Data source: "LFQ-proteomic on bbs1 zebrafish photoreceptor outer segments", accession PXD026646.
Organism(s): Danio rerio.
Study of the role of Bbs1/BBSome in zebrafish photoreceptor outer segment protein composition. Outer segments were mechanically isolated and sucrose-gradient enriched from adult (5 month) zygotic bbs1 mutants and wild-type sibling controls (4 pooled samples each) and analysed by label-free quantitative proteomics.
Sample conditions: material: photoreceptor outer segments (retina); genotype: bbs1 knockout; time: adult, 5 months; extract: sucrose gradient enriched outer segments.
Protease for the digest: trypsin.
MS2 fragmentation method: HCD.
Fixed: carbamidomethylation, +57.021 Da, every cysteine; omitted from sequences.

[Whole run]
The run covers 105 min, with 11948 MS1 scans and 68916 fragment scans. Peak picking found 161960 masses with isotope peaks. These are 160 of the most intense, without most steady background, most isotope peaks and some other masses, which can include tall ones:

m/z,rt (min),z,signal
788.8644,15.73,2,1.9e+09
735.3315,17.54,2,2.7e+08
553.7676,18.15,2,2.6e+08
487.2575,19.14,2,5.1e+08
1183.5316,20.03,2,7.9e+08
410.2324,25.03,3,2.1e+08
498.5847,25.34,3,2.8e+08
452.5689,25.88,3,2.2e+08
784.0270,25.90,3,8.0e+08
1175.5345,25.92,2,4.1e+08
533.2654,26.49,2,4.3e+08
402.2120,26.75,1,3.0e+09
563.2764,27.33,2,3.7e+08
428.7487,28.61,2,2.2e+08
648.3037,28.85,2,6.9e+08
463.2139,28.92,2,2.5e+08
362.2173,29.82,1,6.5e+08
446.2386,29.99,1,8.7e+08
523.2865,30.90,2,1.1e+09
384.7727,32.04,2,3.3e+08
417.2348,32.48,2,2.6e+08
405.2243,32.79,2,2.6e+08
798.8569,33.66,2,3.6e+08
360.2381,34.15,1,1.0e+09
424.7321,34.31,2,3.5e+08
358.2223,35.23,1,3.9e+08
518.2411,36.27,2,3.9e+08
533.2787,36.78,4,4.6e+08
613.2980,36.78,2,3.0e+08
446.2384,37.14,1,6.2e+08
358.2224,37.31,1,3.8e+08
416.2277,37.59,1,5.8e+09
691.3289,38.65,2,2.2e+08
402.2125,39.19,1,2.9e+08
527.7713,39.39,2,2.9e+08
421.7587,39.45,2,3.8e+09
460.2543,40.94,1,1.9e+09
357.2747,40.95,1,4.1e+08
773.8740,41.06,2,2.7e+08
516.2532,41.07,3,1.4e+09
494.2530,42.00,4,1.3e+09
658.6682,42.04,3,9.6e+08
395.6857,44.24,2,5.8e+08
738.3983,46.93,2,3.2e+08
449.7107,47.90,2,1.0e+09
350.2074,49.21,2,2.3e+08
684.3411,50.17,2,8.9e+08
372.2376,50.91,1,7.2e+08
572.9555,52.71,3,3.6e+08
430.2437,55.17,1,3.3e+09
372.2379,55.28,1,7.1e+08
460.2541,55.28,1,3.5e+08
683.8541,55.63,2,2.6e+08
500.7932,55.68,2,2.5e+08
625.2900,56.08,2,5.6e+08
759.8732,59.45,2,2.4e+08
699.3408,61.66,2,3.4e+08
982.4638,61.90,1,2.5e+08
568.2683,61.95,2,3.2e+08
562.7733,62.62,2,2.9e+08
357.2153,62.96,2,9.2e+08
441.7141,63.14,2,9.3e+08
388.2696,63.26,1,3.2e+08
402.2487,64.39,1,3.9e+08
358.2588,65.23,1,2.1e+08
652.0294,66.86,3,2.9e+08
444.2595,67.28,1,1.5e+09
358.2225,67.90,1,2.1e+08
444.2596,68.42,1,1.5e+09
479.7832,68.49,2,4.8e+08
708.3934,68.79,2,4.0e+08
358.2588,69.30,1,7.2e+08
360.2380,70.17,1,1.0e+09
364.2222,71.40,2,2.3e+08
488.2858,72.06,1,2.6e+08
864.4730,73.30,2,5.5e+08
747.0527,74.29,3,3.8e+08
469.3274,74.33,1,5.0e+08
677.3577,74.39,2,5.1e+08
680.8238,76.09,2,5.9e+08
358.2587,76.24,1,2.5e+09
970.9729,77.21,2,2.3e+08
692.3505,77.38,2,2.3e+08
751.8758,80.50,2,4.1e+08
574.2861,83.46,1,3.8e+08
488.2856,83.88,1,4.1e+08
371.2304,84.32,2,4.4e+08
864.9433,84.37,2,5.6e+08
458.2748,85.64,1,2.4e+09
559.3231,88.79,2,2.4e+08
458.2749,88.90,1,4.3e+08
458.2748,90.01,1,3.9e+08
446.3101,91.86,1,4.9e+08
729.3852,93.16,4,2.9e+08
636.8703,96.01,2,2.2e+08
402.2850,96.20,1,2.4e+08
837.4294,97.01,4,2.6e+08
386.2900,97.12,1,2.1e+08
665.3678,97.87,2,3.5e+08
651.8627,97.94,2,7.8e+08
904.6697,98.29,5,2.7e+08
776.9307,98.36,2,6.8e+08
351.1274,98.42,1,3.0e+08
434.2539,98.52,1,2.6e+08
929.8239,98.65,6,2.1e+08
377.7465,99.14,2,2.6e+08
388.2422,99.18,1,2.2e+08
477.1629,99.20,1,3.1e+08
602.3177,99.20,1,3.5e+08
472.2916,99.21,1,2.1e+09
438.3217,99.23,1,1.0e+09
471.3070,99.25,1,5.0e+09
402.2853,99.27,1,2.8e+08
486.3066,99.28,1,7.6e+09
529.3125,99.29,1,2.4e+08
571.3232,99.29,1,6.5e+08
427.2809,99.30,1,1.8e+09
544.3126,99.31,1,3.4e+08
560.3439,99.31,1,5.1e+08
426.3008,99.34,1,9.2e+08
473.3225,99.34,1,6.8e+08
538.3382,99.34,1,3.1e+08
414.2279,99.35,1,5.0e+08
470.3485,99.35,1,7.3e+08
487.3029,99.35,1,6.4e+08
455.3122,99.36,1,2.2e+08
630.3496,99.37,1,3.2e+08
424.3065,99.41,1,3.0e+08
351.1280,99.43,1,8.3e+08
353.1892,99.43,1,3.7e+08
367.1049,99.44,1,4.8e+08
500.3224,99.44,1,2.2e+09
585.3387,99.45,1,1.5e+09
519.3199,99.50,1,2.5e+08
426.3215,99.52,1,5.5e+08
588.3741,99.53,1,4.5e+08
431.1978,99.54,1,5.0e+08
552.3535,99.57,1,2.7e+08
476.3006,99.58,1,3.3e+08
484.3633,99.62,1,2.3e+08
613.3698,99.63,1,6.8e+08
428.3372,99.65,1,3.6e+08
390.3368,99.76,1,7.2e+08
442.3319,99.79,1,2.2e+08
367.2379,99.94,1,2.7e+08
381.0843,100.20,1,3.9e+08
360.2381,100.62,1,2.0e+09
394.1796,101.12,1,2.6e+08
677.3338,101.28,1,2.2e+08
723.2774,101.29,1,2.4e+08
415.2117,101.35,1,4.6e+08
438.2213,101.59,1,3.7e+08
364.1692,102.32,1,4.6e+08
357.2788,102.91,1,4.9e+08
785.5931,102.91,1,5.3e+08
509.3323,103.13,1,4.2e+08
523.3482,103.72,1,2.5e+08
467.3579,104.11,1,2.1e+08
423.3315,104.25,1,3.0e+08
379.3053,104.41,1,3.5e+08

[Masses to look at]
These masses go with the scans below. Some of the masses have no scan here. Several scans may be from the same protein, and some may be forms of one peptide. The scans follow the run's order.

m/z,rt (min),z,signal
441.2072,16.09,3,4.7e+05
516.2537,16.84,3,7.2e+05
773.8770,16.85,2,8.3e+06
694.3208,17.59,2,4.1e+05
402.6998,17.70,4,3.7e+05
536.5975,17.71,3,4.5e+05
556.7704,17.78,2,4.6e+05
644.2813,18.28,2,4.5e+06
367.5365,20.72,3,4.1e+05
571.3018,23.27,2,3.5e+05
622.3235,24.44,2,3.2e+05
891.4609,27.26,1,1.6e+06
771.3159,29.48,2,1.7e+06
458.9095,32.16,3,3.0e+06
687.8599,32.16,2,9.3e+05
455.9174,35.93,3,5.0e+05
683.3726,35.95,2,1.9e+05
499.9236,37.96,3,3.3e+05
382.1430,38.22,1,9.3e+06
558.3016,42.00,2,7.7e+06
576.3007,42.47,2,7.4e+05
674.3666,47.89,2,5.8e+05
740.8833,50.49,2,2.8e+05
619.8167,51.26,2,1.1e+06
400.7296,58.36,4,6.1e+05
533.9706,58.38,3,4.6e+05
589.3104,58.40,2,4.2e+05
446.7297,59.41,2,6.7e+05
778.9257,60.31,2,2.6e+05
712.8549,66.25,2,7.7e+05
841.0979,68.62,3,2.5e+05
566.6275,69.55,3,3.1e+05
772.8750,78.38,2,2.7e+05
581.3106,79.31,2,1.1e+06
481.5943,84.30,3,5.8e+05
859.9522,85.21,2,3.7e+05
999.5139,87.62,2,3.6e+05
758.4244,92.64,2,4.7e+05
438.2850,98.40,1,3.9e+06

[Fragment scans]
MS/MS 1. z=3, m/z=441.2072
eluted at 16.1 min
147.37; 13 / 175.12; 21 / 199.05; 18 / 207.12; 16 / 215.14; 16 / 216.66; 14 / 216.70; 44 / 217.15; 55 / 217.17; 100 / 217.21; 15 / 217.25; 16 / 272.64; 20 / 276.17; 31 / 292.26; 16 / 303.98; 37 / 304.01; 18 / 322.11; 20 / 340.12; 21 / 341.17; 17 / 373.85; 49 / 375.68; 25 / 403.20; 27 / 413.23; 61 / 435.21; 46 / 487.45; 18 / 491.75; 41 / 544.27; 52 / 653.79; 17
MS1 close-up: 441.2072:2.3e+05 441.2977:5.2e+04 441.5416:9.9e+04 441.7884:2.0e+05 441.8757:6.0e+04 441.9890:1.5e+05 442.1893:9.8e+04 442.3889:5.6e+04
Interpretation: DSHITSHMHTR
Estimated confidence: 99%
Source protein: Aminomethyltransferase (amt, Q5XJA4)
Assignments: 413.23 -> y3; 544.27 -> y4; 373.85 -> y9^3; 435.21 -> y7^2; 491.75 -> y8^2; 276.17 -> y2; 375.68 -> y6-H2O^2; 175.12 -> y1; 340.12 -> b3; 272.64 -> y4^2; 322.11 -> b3-H2O; 341.17 -> y5^2; 215.14 -> int IT; 207.12 -> y3^2

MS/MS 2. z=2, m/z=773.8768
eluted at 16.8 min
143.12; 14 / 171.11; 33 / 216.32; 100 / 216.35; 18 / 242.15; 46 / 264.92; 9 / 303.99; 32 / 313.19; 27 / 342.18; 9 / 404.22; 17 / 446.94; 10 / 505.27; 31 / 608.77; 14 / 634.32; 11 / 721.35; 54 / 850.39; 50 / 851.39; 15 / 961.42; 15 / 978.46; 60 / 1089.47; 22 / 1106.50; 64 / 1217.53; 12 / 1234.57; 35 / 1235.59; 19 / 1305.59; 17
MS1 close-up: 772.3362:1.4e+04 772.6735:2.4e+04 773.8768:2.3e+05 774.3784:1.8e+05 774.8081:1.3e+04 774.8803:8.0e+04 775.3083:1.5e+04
Interpretation: VAAAQQQESETTQR
Estimated confidence: 99%
Source protein: Rhodopsin, like isoform X1 (rhol, A0AC58GQV7)
Assignments: 1106.50 -> y9; 978.46 -> y8; 721.35 -> y6; 850.39 -> y7; 242.15 -> b3; 1234.57 -> y10; 171.11 -> b2; 505.27 -> y4; 313.19 -> b4; 1089.47 -> y9-NH3; 1305.59 -> y11; 404.22 -> y3; 961.42 -> y8-NH3; 608.77 -> y10-H2O^2; 143.12 -> a2; 1217.53 -> y10-NH3; 634.32 -> y5; 342.18 -> int AAAQ

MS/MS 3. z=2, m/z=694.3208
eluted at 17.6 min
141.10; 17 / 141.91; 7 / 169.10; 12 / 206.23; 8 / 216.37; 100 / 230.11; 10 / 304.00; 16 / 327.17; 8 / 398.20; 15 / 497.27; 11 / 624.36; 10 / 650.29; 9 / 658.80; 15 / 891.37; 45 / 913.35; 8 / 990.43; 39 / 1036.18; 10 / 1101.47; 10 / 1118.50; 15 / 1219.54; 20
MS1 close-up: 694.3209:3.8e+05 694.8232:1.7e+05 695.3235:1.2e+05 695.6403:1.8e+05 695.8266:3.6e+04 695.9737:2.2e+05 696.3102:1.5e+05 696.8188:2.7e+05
Interpretation: APTQVDNEEEQK
Estimated confidence: 90%
Source protein: Insulin receptor a isoform X1 (insra, A0AC58GDS8)
Assignments: 891.37 -> y7; 990.43 -> y8; 1219.54 -> y10; 141.10 -> a2; 1118.50 -> y9; 398.20 -> b4; 658.80 -> y11^2; 169.10 -> b2; 497.27 -> b5; 230.11 -> int TQ; 1101.47 -> y9-NH3; 650.29 -> y11-NH3^2

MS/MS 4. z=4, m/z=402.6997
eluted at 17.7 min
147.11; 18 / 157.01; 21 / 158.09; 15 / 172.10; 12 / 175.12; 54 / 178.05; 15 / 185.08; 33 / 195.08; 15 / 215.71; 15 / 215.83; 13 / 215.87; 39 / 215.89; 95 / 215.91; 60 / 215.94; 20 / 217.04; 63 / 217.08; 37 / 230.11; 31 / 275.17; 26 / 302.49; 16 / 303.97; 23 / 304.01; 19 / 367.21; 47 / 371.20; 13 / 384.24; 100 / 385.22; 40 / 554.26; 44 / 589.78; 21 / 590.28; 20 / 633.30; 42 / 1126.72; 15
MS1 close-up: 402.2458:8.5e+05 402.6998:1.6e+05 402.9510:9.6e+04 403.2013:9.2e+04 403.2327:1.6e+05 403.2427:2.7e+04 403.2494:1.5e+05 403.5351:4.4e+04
Interpretation: TQLSASDEHQVHGAK
Estimated confidence: 99%
Source protein: Insulin receptor a isoform X1 (insra, A0AC58GDS8)
Assignments: 554.26 -> y10^2; 633.30 -> y12^2; 230.11 -> b2; 275.17 -> y3; 589.78 -> y11^2; 147.11 -> y1; 302.49 -> y8^3

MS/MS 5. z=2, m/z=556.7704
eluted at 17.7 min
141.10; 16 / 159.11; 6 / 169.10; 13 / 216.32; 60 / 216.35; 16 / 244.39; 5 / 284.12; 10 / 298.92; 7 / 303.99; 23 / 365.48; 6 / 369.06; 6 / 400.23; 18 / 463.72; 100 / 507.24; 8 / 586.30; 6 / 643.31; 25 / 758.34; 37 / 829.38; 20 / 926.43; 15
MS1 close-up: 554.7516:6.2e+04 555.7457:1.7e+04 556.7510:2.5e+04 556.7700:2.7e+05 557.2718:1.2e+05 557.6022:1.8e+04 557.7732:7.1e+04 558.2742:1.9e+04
Interpretation: VSPADGGEPQR
Estimated confidence: 99%
Source protein: Phenylalanine--tRNA ligase beta subunit (farsb, Q5RKM6)
Assignments: 463.72 -> y9^2; 758.34 -> y7; 643.31 -> y6; 829.38 -> y8; 400.23 -> y3; 926.43 -> y9; 169.10 -> b2-H2O; 284.12 -> int PAD; 507.24 -> y10^2; 586.30 -> y5; 159.11 -> a2

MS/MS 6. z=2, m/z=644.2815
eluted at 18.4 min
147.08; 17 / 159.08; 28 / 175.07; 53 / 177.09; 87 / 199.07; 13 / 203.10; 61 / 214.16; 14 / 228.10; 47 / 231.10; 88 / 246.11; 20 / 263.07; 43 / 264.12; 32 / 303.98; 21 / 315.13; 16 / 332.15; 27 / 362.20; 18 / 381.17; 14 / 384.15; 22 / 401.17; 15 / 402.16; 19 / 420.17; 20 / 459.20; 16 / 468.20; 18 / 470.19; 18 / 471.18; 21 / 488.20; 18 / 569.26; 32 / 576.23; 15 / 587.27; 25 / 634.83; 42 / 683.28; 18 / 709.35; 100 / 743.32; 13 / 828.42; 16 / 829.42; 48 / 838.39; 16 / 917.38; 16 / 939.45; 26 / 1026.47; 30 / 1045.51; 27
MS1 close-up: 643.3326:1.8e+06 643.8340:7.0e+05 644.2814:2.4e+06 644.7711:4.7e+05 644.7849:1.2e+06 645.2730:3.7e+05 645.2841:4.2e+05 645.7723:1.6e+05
Interpretation: TETSSVSSSSASSA
Estimated confidence: 90%
Source protein: Rhodopsin, like isoform X1 (rhol, A0AC58GQV7)
Assignments: 231.10 -> b2; 177.09 -> y2; 203.10 -> a2; 264.12 -> y3; 159.08 -> y2-H2O; 332.15 -> b3; 587.27 -> b6-H2O; 246.11 -> y3-H2O; 488.20 -> b5-H2O; 683.28 -> y8; 401.17 -> b4-H2O

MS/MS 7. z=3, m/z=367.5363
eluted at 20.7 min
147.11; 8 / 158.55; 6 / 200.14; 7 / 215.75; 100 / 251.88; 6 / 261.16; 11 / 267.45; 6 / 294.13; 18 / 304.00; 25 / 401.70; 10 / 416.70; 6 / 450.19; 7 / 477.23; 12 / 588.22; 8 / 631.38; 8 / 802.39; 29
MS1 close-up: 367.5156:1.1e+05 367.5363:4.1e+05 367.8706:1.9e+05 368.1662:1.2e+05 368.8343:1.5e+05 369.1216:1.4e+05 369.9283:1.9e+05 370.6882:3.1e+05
Interpretation: VAKPDITDNK
Estimated confidence: 90%
Source protein: Filamin-A isoform X1 (flna, A0A8M3AYA1)
Assignments: 802.39 -> y7; 477.23 -> y4; 261.16 -> y2; 401.70 -> y7^2; 147.11 -> y1

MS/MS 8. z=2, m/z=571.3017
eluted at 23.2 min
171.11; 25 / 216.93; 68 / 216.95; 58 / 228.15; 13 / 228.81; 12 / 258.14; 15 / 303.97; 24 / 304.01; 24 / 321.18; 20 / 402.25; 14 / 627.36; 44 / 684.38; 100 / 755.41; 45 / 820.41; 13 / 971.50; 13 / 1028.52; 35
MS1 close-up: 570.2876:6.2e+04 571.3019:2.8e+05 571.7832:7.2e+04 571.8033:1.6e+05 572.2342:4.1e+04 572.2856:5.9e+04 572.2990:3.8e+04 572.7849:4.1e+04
Interpretation: IGSEAGPQQVR
Estimated confidence: 99%
Source protein: Filamin-A isoform X1 (flna, A0A8M3AYA1)
Assignments: 684.38 -> y6; 755.41 -> y7; 627.36 -> y5; 1028.52 -> y10; 171.11 -> b2; 258.14 -> b3; 402.25 -> y3; 971.50 -> y9

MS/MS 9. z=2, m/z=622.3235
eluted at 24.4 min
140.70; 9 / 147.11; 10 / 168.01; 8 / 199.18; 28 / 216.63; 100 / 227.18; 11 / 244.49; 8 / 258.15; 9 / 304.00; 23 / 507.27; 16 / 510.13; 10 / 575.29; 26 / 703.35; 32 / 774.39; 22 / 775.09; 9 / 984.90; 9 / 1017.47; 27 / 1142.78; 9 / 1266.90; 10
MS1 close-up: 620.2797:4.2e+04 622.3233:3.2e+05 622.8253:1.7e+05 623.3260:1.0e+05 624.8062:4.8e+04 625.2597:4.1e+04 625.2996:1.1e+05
Interpretation: LLNEAQGTGQGR
Estimated confidence: 90%
Source protein: Proprotein convertase subtilisin/kexin type 1 inhibitor, like precursor (pcsk1nl, F1QCH5)
Assignments: 703.35 -> y7; 199.18 -> a2; 1017.47 -> y10; 575.29 -> y6; 774.39 -> y8; 227.18 -> b2

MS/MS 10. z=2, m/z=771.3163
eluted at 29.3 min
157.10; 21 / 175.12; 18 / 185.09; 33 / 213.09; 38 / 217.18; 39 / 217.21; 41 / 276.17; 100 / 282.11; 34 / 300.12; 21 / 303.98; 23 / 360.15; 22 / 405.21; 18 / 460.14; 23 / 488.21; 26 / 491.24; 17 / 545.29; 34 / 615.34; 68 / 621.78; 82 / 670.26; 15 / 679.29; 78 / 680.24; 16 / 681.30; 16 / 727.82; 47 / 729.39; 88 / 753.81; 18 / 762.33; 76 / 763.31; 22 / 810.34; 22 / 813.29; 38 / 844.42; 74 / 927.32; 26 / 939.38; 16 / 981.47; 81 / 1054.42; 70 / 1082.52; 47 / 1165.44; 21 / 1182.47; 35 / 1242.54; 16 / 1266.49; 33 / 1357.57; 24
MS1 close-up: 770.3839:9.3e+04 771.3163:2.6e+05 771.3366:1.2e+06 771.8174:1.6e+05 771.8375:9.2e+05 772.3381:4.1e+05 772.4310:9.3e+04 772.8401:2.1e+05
Interpretation: DPFQDEEEGSSSSK
Estimated confidence: 90%
Source protein: Rhodopsin, like isoform X1 (rhol, A0AC58GQV7)
Assignments: 1054.42 -> y10; 213.09 -> b2; 1182.47 -> y11; 185.09 -> a2; 488.21 -> b4; 360.15 -> b3; 810.34 -> y8; 1165.44 -> y11-NH3; 939.38 -> y9; 681.30 -> y7

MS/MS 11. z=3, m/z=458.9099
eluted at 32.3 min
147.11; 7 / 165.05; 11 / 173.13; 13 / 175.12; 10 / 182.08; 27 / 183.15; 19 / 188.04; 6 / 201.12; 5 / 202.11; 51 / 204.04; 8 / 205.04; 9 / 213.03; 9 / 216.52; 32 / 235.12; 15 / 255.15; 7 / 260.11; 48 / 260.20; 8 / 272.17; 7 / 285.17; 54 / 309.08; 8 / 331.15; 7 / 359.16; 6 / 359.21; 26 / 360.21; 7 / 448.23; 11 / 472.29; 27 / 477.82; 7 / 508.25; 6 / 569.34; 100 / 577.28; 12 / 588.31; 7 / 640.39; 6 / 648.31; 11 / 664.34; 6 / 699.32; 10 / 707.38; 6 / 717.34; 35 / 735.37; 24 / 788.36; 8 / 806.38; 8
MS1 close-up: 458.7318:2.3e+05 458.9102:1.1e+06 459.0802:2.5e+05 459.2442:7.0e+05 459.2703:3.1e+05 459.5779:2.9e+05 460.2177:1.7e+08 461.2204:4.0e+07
Interpretation: HPNVEASAPISPR
Estimated confidence: 99%
Source protein: Cadherin-related family member 5 isoform X12 (cdhr5-rs, A0A8M9PHV2)
Assignments: 569.34 -> y5; 285.17 -> y5^2; 717.34 -> b7-H2O; 472.29 -> y4; 235.12 -> b2; 173.13 -> int IS-CO; 577.28 -> b5; 448.23 -> b4; 648.31 -> b6; 175.12 -> y1; 806.38 -> b8; 272.17 -> y2; 331.15 -> b3-H2O; 255.15 -> y2-NH3; 640.39 -> y6; 201.12 -> int IS

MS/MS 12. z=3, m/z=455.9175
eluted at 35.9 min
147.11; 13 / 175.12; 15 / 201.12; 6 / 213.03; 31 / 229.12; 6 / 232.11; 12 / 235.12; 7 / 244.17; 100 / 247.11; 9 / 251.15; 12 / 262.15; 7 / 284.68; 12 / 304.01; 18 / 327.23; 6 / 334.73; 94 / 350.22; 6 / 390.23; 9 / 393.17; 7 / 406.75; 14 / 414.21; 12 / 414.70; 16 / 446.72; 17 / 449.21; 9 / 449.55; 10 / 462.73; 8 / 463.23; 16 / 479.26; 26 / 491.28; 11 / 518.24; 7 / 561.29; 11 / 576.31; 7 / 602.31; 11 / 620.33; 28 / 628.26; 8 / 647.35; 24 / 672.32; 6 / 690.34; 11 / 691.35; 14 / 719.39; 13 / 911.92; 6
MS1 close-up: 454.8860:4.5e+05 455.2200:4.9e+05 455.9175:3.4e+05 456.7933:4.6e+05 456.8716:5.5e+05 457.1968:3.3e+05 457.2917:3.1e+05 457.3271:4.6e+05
Interpretation: LHVEPAVETSGVK
Estimated confidence: 99%
Source protein: Filamin-A isoform X1 (flna, A0A8M3AYA1)
Assignments: 620.33 -> y6; 479.26 -> b4; 647.35 -> b6; 463.23 -> int HVEP; 719.39 -> y7; 147.11 -> y1; 251.15 -> b2; 491.28 -> y5; 602.31 -> y6-H2O; 390.23 -> y4; 576.31 -> b5; 350.22 -> b3

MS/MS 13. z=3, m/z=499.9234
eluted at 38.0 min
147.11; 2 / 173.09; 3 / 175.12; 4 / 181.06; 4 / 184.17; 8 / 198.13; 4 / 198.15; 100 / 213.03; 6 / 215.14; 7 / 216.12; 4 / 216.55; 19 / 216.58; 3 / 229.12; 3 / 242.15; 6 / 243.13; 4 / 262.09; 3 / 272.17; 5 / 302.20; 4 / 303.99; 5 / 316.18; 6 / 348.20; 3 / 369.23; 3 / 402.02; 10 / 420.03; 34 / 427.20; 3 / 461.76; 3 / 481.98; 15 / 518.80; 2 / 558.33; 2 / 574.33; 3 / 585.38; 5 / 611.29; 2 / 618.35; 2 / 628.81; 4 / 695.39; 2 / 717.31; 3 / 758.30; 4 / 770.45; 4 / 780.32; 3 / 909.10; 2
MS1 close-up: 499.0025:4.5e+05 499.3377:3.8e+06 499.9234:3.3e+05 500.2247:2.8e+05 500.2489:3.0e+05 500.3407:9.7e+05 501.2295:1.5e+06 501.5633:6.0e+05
Interpretation: NM(+15.99)AEIGAVHISNPK at M+1
Estimated confidence: 65%
Source protein: Phenylalanine--tRNA ligase beta subunit (farsb, Q5RKM6), if the peptide is right
Assignments: 262.09 -> b2; 461.76 -> y9^2; 348.20 -> y6^2; 558.33 -> y5; 695.39 -> y6; 618.35 -> y12^2; 147.11 -> y1

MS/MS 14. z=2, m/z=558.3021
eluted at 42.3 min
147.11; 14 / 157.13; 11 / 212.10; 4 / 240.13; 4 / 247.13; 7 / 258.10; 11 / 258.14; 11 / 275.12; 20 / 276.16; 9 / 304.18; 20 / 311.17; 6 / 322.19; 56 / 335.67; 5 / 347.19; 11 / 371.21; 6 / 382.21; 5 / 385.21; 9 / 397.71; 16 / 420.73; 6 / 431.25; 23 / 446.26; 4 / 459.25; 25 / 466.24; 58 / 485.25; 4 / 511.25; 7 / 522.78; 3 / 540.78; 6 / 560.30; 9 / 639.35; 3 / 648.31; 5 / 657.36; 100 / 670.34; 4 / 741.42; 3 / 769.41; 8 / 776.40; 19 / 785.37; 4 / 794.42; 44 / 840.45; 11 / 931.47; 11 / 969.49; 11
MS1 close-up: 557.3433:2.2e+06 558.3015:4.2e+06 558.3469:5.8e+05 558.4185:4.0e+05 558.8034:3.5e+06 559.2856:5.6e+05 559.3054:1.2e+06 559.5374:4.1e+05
Interpretation: no reliable match

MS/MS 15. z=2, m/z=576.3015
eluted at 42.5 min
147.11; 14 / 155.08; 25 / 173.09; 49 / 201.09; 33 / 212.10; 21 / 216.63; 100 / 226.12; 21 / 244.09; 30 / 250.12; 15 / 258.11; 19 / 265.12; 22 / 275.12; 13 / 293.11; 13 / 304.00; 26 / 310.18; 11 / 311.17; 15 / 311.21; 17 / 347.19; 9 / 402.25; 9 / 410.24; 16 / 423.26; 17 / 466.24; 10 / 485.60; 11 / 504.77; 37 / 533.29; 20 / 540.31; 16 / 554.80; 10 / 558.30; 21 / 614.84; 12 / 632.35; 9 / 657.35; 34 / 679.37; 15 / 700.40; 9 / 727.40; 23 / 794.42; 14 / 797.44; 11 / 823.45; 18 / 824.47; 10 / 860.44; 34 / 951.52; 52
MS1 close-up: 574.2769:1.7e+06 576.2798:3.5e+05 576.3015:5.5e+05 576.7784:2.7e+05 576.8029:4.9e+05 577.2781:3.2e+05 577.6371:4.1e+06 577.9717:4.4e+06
Interpretation: AEGASDVVLYK
Estimated confidence: 99%
Source protein: Phenylalanine--tRNA ligase beta subunit (farsb, Q5RKM6)
Assignments: 951.52 -> y9; 173.09 -> a2; 201.09 -> b2; 258.11 -> b3; 823.45 -> y7; 423.26 -> y3; 311.21 -> y5^2; 147.11 -> y1; 310.18 -> y2

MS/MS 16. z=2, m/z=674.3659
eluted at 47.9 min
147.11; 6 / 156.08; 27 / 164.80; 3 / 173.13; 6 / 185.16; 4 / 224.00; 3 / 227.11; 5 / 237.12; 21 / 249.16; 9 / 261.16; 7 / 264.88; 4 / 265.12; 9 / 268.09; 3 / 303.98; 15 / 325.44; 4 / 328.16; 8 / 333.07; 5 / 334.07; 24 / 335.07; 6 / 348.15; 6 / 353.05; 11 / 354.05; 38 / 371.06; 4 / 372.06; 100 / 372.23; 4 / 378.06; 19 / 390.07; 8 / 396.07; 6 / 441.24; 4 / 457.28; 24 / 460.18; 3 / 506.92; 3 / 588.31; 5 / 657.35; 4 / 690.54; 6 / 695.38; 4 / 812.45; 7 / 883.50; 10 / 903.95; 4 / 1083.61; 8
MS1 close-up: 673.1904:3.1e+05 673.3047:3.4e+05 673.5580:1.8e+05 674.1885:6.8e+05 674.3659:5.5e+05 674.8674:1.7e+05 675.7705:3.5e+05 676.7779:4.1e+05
Interpretation: TYTVANQLPVNK
Estimated confidence: 99%
Source protein: Phenylalanine--tRNA ligase beta subunit (farsb, Q5RKM6)
Assignments: 457.28 -> y4; 237.12 -> a2; 883.50 -> y8; 265.12 -> b2; 1083.61 -> y10; 812.45 -> y7; 261.16 -> y2; 147.11 -> y1; 348.15 -> b3-H2O

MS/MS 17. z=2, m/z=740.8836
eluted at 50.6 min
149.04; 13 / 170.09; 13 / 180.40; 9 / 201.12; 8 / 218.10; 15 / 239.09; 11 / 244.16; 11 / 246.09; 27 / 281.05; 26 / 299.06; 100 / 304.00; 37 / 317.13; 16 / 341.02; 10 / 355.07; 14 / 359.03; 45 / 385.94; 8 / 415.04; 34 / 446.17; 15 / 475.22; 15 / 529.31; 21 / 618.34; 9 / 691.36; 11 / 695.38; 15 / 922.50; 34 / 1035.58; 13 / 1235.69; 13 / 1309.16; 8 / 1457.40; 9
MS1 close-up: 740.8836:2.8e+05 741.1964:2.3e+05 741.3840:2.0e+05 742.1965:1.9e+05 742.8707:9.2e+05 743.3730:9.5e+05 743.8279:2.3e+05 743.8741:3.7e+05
Interpretation: NMAEIGAVHISNPK
Estimated confidence: 90%
Source protein: Phenylalanine--tRNA ligase beta subunit (farsb, Q5RKM6)
Assignments: 922.50 -> y9; 246.09 -> b2; 317.13 -> b3; 446.17 -> b4; 218.10 -> a2; 695.38 -> y6; 1035.58 -> y10; 1235.69 -> y12; 244.16 -> y2; 618.34 -> y12^2

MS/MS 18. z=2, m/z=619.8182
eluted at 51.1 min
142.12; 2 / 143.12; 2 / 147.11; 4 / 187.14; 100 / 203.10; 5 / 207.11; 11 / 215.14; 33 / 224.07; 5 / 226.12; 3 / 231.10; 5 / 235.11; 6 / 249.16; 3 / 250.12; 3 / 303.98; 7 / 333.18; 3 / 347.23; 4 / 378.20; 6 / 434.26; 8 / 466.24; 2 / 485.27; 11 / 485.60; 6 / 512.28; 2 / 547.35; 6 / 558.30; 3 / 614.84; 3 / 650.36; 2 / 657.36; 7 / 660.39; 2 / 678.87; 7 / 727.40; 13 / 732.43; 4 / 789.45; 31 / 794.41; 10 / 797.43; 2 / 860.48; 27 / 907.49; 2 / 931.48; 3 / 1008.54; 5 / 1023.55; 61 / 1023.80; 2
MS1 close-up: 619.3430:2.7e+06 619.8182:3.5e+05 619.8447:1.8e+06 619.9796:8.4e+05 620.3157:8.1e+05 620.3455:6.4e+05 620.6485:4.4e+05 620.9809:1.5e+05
Interpretation: TETLSGEFINK
Estimated confidence: 90%
Source protein: Phenylalanine--tRNA ligase beta subunit (farsb, Q5RKM6)
Assignments: 794.41 -> y7; 1008.54 -> y9; 231.10 -> b2; 203.10 -> a2; 147.11 -> y1; 907.49 -> y8

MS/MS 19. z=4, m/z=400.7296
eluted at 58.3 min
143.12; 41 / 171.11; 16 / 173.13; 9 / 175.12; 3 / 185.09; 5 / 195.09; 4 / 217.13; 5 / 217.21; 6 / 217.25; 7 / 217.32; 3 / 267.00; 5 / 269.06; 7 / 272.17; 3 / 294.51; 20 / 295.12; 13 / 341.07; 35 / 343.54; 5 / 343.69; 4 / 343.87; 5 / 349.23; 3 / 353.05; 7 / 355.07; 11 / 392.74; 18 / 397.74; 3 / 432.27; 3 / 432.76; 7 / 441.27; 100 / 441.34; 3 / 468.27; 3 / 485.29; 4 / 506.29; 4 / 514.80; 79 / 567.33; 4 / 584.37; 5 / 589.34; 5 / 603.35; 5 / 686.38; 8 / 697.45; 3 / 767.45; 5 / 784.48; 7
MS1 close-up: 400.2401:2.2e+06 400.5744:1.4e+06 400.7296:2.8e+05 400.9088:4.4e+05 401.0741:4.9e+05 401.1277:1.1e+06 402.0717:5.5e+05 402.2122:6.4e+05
Interpretation: SIGHLGVLHPDVISR
Estimated confidence: 90%
Source protein: Phenylalanine--tRNA ligase beta subunit (farsb, Q5RKM6)
Assignments: 173.13 -> a2; 686.38 -> y6; 589.34 -> y5; 603.35 -> y11^2; 343.69 -> y6^2; 506.29 -> b10^2; 175.12 -> y1

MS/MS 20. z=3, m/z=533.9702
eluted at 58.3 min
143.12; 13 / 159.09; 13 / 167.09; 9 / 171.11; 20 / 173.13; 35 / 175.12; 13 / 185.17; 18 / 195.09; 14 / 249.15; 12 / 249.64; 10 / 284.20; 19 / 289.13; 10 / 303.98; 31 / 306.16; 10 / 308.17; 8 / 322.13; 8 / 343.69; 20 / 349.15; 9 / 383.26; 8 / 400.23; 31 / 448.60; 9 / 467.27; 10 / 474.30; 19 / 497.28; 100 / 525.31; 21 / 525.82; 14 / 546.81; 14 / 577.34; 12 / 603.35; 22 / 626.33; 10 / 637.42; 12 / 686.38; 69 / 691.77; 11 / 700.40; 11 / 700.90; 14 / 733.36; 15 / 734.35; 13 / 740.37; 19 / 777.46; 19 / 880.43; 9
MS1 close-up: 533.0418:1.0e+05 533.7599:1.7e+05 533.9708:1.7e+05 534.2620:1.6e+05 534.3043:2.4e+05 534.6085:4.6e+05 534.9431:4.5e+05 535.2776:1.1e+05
Same neutral mass as scan 19, in a different charge state and at about the same time. Recurring here: that scan's y1, y6, y6^2 and y11^2.
Interpretation: SIGHLGVLHPDVISR
Estimated confidence: 99%
Source protein: Phenylalanine--tRNA ligase beta subunit (farsb, Q5RKM6)
Assignments: 497.28 -> b10-H2O^2; 686.38 -> y6; 173.13 -> a2; 603.35 -> y11^2; 343.69 -> y6^2; 777.46 -> b8; 474.30 -> y4; 546.81 -> y10^2; 700.90 -> y13^2 M+1; 195.09 -> int GH; 175.12 -> y1; 700.40 -> y13^2; 467.27 -> y13^3; 167.09 -> int GH-CO; 308.17 -> int IGH
Looks chimeric with: VALVYGQMNEPPGAR (3+), giving 171.11 -> b2; 284.20 -> b3; 400.23 -> y4; 626.33 -> y6; 740.37 -> y7

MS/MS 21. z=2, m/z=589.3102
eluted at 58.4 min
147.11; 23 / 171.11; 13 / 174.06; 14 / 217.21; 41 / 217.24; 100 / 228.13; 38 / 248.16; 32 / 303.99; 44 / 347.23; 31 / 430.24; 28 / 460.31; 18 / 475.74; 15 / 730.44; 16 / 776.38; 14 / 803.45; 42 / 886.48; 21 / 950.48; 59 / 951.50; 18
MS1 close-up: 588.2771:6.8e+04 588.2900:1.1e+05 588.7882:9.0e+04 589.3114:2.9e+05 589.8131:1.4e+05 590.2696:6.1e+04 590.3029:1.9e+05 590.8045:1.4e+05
Interpretation: GGIM(+15.99)DDLIVTK
Estimated confidence: 99%
Source protein: Aminomethyltransferase (amt, Q5XJA4)
Assignments: 950.48 -> y8; 803.45 -> y7; 228.13 -> b3; 248.16 -> y2; 347.23 -> y3; 147.11 -> y1; 886.48 -> y8-CH4SO; 460.31 -> y4; 475.74 -> y8^2

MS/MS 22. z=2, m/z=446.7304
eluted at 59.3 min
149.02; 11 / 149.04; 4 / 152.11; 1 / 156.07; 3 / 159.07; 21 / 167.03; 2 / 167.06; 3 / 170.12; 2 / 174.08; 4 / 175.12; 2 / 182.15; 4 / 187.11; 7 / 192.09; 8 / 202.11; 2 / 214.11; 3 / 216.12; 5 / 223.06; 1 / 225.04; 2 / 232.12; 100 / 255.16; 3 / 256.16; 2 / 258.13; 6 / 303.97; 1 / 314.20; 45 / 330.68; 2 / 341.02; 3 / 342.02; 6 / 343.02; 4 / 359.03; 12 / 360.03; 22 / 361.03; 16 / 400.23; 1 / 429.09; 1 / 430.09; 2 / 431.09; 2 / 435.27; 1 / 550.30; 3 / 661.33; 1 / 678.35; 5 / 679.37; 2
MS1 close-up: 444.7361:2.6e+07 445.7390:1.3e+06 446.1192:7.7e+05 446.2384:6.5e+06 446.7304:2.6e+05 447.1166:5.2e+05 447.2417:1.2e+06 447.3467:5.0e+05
Interpretation: DVQDIFR
Estimated confidence: 90%
Source protein: RNA helicase (ddx39aa, A2AWA1)
Assignments: 187.11 -> a2; 678.35 -> y5; 550.30 -> y4; 175.12 -> y1; 330.68 -> y5-H2O^2; 435.27 -> y3; 661.33 -> y5-NH3

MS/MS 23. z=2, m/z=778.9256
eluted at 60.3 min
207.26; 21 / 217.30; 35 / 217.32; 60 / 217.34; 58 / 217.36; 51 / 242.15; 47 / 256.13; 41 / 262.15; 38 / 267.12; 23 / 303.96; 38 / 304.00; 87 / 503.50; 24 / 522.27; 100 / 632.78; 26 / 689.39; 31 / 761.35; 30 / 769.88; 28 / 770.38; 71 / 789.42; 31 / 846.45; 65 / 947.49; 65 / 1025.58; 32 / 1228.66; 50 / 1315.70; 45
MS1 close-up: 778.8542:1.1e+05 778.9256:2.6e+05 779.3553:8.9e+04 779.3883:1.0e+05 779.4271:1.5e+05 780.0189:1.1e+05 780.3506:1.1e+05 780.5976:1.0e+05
Interpretation: LQSPAITGPAVPYSR
Estimated confidence: 99%
Source protein: E3 ubiquitin-protein ligase NEDD4-like (nedd4l, A0AB32TA00)
Assignments: 522.27 -> y4; 947.49 -> y9; 846.45 -> y8; 1228.66 -> y12; 242.15 -> b2; 1315.70 -> y13; 256.13 -> int SPA; 262.15 -> y2; 789.42 -> y7

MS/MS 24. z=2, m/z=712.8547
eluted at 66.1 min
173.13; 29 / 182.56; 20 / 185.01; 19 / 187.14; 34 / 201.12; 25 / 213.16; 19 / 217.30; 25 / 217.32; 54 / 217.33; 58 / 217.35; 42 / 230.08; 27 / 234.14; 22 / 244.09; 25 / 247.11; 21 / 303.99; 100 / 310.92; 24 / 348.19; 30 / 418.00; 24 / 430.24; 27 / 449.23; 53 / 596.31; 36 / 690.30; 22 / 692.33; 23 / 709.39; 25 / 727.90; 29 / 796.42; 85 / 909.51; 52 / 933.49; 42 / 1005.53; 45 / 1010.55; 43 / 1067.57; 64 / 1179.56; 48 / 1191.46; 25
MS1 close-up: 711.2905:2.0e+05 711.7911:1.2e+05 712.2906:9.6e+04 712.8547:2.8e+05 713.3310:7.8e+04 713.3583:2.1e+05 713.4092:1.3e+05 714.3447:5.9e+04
Interpretation: DNQGTLSLFTNSK
Estimated confidence: 99%
Source protein: Aminomethyltransferase (amt, Q5XJA4)
Assignments: 796.42 -> y7; 1067.57 -> y10; 449.23 -> y4; 909.51 -> y8; 1010.55 -> y9; 596.31 -> y5; 348.19 -> y3; 230.08 -> b2; 709.39 -> y6; 234.14 -> y2

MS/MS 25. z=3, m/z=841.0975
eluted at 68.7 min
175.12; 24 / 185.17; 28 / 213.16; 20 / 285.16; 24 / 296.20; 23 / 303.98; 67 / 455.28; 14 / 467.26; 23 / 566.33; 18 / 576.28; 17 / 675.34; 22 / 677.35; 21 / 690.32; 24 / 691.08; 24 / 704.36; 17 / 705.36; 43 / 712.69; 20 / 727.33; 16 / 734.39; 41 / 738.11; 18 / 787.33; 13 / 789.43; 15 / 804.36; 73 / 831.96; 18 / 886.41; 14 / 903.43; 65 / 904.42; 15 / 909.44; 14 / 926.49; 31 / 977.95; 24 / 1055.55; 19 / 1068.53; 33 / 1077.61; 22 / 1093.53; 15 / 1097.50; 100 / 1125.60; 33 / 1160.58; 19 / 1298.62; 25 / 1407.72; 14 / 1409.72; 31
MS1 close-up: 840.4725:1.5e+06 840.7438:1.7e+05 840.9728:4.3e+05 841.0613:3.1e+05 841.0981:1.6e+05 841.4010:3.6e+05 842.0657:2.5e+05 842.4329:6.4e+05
Interpretation: LSLAPDTNGEIPGPSSAVQSHLSSR at M+1
Estimated confidence: 60%
Source protein: E3 ubiquitin-protein ligase NEDD4-like (nedd4l, A0AB32TA00), if the peptide is right
Assignments: 705.36 -> y14^2; 1068.53 -> y21^2; 1409.72 -> y14; 175.12 -> y1; 296.20 -> b3-H2O; 1160.58 -> y23^2

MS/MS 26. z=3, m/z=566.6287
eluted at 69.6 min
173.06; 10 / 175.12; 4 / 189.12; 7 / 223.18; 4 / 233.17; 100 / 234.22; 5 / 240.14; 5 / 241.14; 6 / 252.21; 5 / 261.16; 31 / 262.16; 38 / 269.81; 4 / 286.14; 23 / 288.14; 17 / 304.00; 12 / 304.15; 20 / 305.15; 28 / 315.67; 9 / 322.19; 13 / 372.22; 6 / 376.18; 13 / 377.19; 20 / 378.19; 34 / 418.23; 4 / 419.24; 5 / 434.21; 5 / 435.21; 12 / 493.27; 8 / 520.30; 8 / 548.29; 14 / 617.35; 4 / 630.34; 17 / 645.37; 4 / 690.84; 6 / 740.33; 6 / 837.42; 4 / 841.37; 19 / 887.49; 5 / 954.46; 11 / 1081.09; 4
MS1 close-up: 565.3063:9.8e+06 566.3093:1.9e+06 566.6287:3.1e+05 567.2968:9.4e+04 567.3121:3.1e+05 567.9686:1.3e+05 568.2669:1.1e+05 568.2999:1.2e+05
Interpretation: HLLEHIITSSEDFR at M+1
Estimated confidence: 99%
Source protein: Protein phosphatase 1B (ppm1bb, A0A8M2B2A8)
Assignments: 841.37 -> y7; 630.34 -> b5; 322.19 -> y2; 954.46 -> y8; 315.67 -> b5^2; 493.27 -> b4; 372.22 -> b6^2; 740.33 -> y6; 175.12 -> y1

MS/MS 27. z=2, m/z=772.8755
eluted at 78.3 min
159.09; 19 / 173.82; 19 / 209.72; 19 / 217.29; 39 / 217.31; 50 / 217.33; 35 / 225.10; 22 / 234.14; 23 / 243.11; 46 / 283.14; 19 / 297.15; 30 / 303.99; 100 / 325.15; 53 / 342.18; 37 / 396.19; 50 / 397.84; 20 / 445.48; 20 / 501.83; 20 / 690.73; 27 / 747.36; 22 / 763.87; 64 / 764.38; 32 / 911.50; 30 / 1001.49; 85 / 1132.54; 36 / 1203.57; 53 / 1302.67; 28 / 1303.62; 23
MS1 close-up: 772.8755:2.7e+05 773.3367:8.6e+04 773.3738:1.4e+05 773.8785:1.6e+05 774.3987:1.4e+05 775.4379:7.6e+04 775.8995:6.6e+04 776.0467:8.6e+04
Interpretation: QNVAMGYVETAFSK
Estimated confidence: 90%
Source protein: Aminomethyltransferase (amt, Q5XJA4)
Assignments: 1001.49 -> y9; 763.87 -> p-H2O^2; 325.15 -> b3-NH3; 1203.57 -> y11; 396.19 -> b4-NH3; 243.11 -> b2; 342.18 -> b3; 1132.54 -> y10; 764.38 -> y7-NH3; 234.14 -> y2; 225.10 -> b2-H2O

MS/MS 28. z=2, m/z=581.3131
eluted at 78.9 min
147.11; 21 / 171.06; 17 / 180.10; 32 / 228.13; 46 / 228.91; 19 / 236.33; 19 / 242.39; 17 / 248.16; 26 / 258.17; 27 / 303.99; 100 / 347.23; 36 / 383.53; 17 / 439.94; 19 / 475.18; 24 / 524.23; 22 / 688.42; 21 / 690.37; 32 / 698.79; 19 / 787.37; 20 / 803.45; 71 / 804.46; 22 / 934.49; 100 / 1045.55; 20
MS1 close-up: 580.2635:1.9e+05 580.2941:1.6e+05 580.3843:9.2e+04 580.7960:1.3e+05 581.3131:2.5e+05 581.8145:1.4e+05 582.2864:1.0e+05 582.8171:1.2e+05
Relative to scan 21, this peptide measures about 15.99 Da lighter. Shared peaks include that scan's b3, y1, y2, y3 and y7. Shifted by that mass: that scan's y8 to 934.49.
Interpretation: GGIMDDLIVTK
Estimated confidence: 99%
Source protein: Aminomethyltransferase (amt, Q5XJA4)
Assignments: 934.49 -> y8; 803.45 -> y7; 228.13 -> b3; 347.23 -> y3; 248.16 -> y2; 475.18 -> int IMDD; 147.11 -> y1; 688.42 -> y6

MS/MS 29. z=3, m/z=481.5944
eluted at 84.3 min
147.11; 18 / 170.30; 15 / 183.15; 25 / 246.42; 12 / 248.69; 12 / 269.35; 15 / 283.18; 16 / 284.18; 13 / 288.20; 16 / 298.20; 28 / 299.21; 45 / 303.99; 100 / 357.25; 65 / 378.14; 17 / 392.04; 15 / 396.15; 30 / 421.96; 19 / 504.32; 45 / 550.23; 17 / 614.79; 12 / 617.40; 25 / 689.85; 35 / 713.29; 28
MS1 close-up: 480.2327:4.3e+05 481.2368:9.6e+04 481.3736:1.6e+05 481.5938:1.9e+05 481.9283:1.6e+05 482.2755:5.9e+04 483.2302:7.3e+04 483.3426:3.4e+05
Interpretation: EHEPGYLIFPLK
Estimated confidence: 99%
Source protein: Insulin receptor a isoform X1 (insra, A0AC58GDS8)
Assignments: 357.25 -> y3; 504.32 -> y4; 396.15 -> b3; 713.29 -> b6; 617.40 -> y5; 147.11 -> y1; 378.14 -> b3-H2O; 550.23 -> b5

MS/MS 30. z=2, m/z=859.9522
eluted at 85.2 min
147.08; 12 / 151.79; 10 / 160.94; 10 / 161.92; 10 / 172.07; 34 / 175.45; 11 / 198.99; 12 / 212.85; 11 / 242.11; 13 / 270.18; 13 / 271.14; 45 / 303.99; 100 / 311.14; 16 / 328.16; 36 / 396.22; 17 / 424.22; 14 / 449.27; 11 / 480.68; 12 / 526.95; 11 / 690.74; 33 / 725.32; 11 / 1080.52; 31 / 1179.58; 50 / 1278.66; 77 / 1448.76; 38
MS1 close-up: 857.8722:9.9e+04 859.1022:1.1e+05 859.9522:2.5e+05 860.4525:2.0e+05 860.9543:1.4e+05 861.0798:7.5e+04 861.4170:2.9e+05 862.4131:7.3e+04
Interpretation: NGVGIVVDQDSLEFVK
Estimated confidence: 90%
Source protein: Iron-sulfur cluster assembly 2 homolog, mitochondrial (isca2, A0A8M1P3Z0)
Assignments: 1278.66 -> y11; 1179.58 -> y10; 271.14 -> b3; 1448.76 -> y13; 328.16 -> b4; 172.07 -> b2; 1080.52 -> y9; 311.14 -> b4-NH3; 424.22 -> b5-NH3; 270.18 -> int VGI

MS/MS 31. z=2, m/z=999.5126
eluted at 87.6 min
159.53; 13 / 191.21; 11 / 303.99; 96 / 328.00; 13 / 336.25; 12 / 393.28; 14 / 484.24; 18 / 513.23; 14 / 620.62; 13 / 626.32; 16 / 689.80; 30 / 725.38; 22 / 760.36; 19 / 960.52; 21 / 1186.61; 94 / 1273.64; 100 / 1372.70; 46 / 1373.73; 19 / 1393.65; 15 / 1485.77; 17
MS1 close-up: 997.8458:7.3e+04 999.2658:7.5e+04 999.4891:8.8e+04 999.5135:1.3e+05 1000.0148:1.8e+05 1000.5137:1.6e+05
Interpretation: GPTEQLVSPEPEVFEIAR
Estimated confidence: 90%
Source protein: a variant or close relative of Protein phosphatase 1B (ppm1bb, A0A8M2B2A8)
Assignments: 1273.64 -> y11; 1186.61 -> y10; 1372.70 -> y12; 725.38 -> b7; 960.52 -> y8; 1485.77 -> y13; 626.32 -> b6; 513.23 -> b5

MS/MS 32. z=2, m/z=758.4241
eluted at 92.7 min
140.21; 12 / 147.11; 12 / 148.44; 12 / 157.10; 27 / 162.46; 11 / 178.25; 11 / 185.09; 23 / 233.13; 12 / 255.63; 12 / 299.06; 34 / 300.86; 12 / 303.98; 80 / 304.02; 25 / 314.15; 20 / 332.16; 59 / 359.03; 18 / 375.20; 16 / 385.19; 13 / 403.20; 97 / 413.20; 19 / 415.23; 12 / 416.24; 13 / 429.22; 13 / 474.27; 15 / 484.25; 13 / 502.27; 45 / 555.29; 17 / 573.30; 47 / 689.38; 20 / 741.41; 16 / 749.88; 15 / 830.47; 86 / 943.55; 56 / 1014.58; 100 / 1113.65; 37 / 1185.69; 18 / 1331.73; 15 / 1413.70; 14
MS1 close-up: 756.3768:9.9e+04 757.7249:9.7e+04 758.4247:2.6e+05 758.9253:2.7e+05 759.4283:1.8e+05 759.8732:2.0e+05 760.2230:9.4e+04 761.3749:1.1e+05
Interpretation: SPFAVAIAPSLDLSK
Estimated confidence: 99%
Source protein: Filamin-A isoform X1 (flna, A0A8M3AYA1)
Assignments: 1014.58 -> y10; 403.20 -> b4; 830.47 -> y8; 332.16 -> b3; 943.55 -> y9; 573.30 -> b6; 502.27 -> b5; 1113.65 -> y11; 157.10 -> a2; 185.09 -> b2; 314.15 -> b3-H2O; 413.20 -> int PSLD; 555.29 -> b6-H2O; 375.20 -> a4; 741.41 -> y7-H2O; 474.27 -> a5; 385.19 -> b4-H2O; 484.25 -> b5-H2O; 415.23 -> int PFAV; 147.11 -> y1

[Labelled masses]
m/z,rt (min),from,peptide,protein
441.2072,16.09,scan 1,DSHITSHMHTR,amt
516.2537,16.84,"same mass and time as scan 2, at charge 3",VAAAQQQESETTQR,rhol
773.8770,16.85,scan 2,VAAAQQQESETTQR,rhol
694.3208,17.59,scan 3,APTQVDNEEEQK,insra
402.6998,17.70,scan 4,TQLSASDEHQVHGAK,insra
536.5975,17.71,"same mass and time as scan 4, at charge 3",TQLSASDEHQVHGAK,insra
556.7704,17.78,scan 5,VSPADGGEPQR,farsb
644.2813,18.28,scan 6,TETSSVSSSSASSA,rhol
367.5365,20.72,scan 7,VAKPDITDNK,flna
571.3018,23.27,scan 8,IGSEAGPQQVR,flna
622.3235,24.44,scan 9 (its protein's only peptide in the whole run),LLNEAQGTGQGR,pcsk1nl (rests on one peptide)
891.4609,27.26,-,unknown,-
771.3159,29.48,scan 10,DPFQDEEEGSSSSK,rhol
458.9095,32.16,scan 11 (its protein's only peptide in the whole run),HPNVEASAPISPR,cdhr5-rs (rests on one peptide)
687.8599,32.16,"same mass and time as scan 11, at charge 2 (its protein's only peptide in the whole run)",HPNVEASAPISPR,cdhr5-rs (rests on one peptide)
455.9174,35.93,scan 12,LHVEPAVETSGVK,flna
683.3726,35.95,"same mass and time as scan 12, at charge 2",LHVEPAVETSGVK,flna
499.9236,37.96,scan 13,NM(+15.99)AEIGAVHISNPK at M+1 (uncertain),"farsb, if the peptide is right"
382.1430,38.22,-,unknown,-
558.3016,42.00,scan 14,unknown,-
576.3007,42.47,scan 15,AEGASDVVLYK,farsb
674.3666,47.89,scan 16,TYTVANQLPVNK,farsb
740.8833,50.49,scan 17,NMAEIGAVHISNPK,farsb
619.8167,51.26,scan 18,TETLSGEFINK,farsb
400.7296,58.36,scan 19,SIGHLGVLHPDVISR,farsb
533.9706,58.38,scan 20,SIGHLGVLHPDVISR,farsb
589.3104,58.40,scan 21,GGIM(+15.99)DDLIVTK,amt
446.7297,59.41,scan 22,DVQDIFR,ddx39aa
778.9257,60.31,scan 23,LQSPAITGPAVPYSR,nedd4l
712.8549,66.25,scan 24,DNQGTLSLFTNSK,amt
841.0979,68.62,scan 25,LSLAPDTNGEIPGPSSAVQSHLSSR at M+1 (uncertain),"nedd4l, if the peptide is right"
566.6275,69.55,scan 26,HLLEHIITSSEDFR at M+1,ppm1bb
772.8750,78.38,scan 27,QNVAMGYVETAFSK,amt
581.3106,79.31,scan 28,GGIMDDLIVTK,amt
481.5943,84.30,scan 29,EHEPGYLIFPLK,insra
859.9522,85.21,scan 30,NGVGIVVDQDSLEFVK,isca2
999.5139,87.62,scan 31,GPTEQLVSPEPEVFEIAR,a variant or close relative of ppm1bb
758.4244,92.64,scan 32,SPFAVAIAPSLDLSK,flna
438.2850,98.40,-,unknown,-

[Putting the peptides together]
- Scans 1, 21, 24, 27 and 28: 4 peptides of Aminomethyltransferase (amt, Q5XJA4). These scans cover residues 70-80, 118-141 and 365-378 of its 409 residues.
- Scans 2, 6 and 10: 3 peptides of Rhodopsin, like isoform X1 (rhol, A0AC58GQV7). These scans cover residues 291-304, 385-398 and 401-414 of its 414 residues.
- Scans 3, 4 and 29: 3 peptides of Insulin receptor a isoform X1 (insra, A0AC58GDS8). These scans cover residues 593-604, 615-629 and 704-715 of its 1386 residues.
- Scans 5, 15, 16, 17, 18, 19 and 20: 6 peptides of Phenylalanine--tRNA ligase beta subunit (farsb, Q5RKM6). These scans cover residues 54-64, 99-109, 308-318, 386-397, 432-445 and 558-572 of its 590 residues. Scan 13 may belong here too.
- Scans 7, 8, 12 and 32: 4 peptides of Filamin-A isoform X1 (flna, A0A8M3AYA1). These scans cover residues 573-583, 963-977, 1158-1170 and 1721-1730 of its 2552 residues.
- Scans 26 and 31: 2 peptides of Protein phosphatase 1B (ppm1bb, A0A8M2B2A8) or of its close relatives.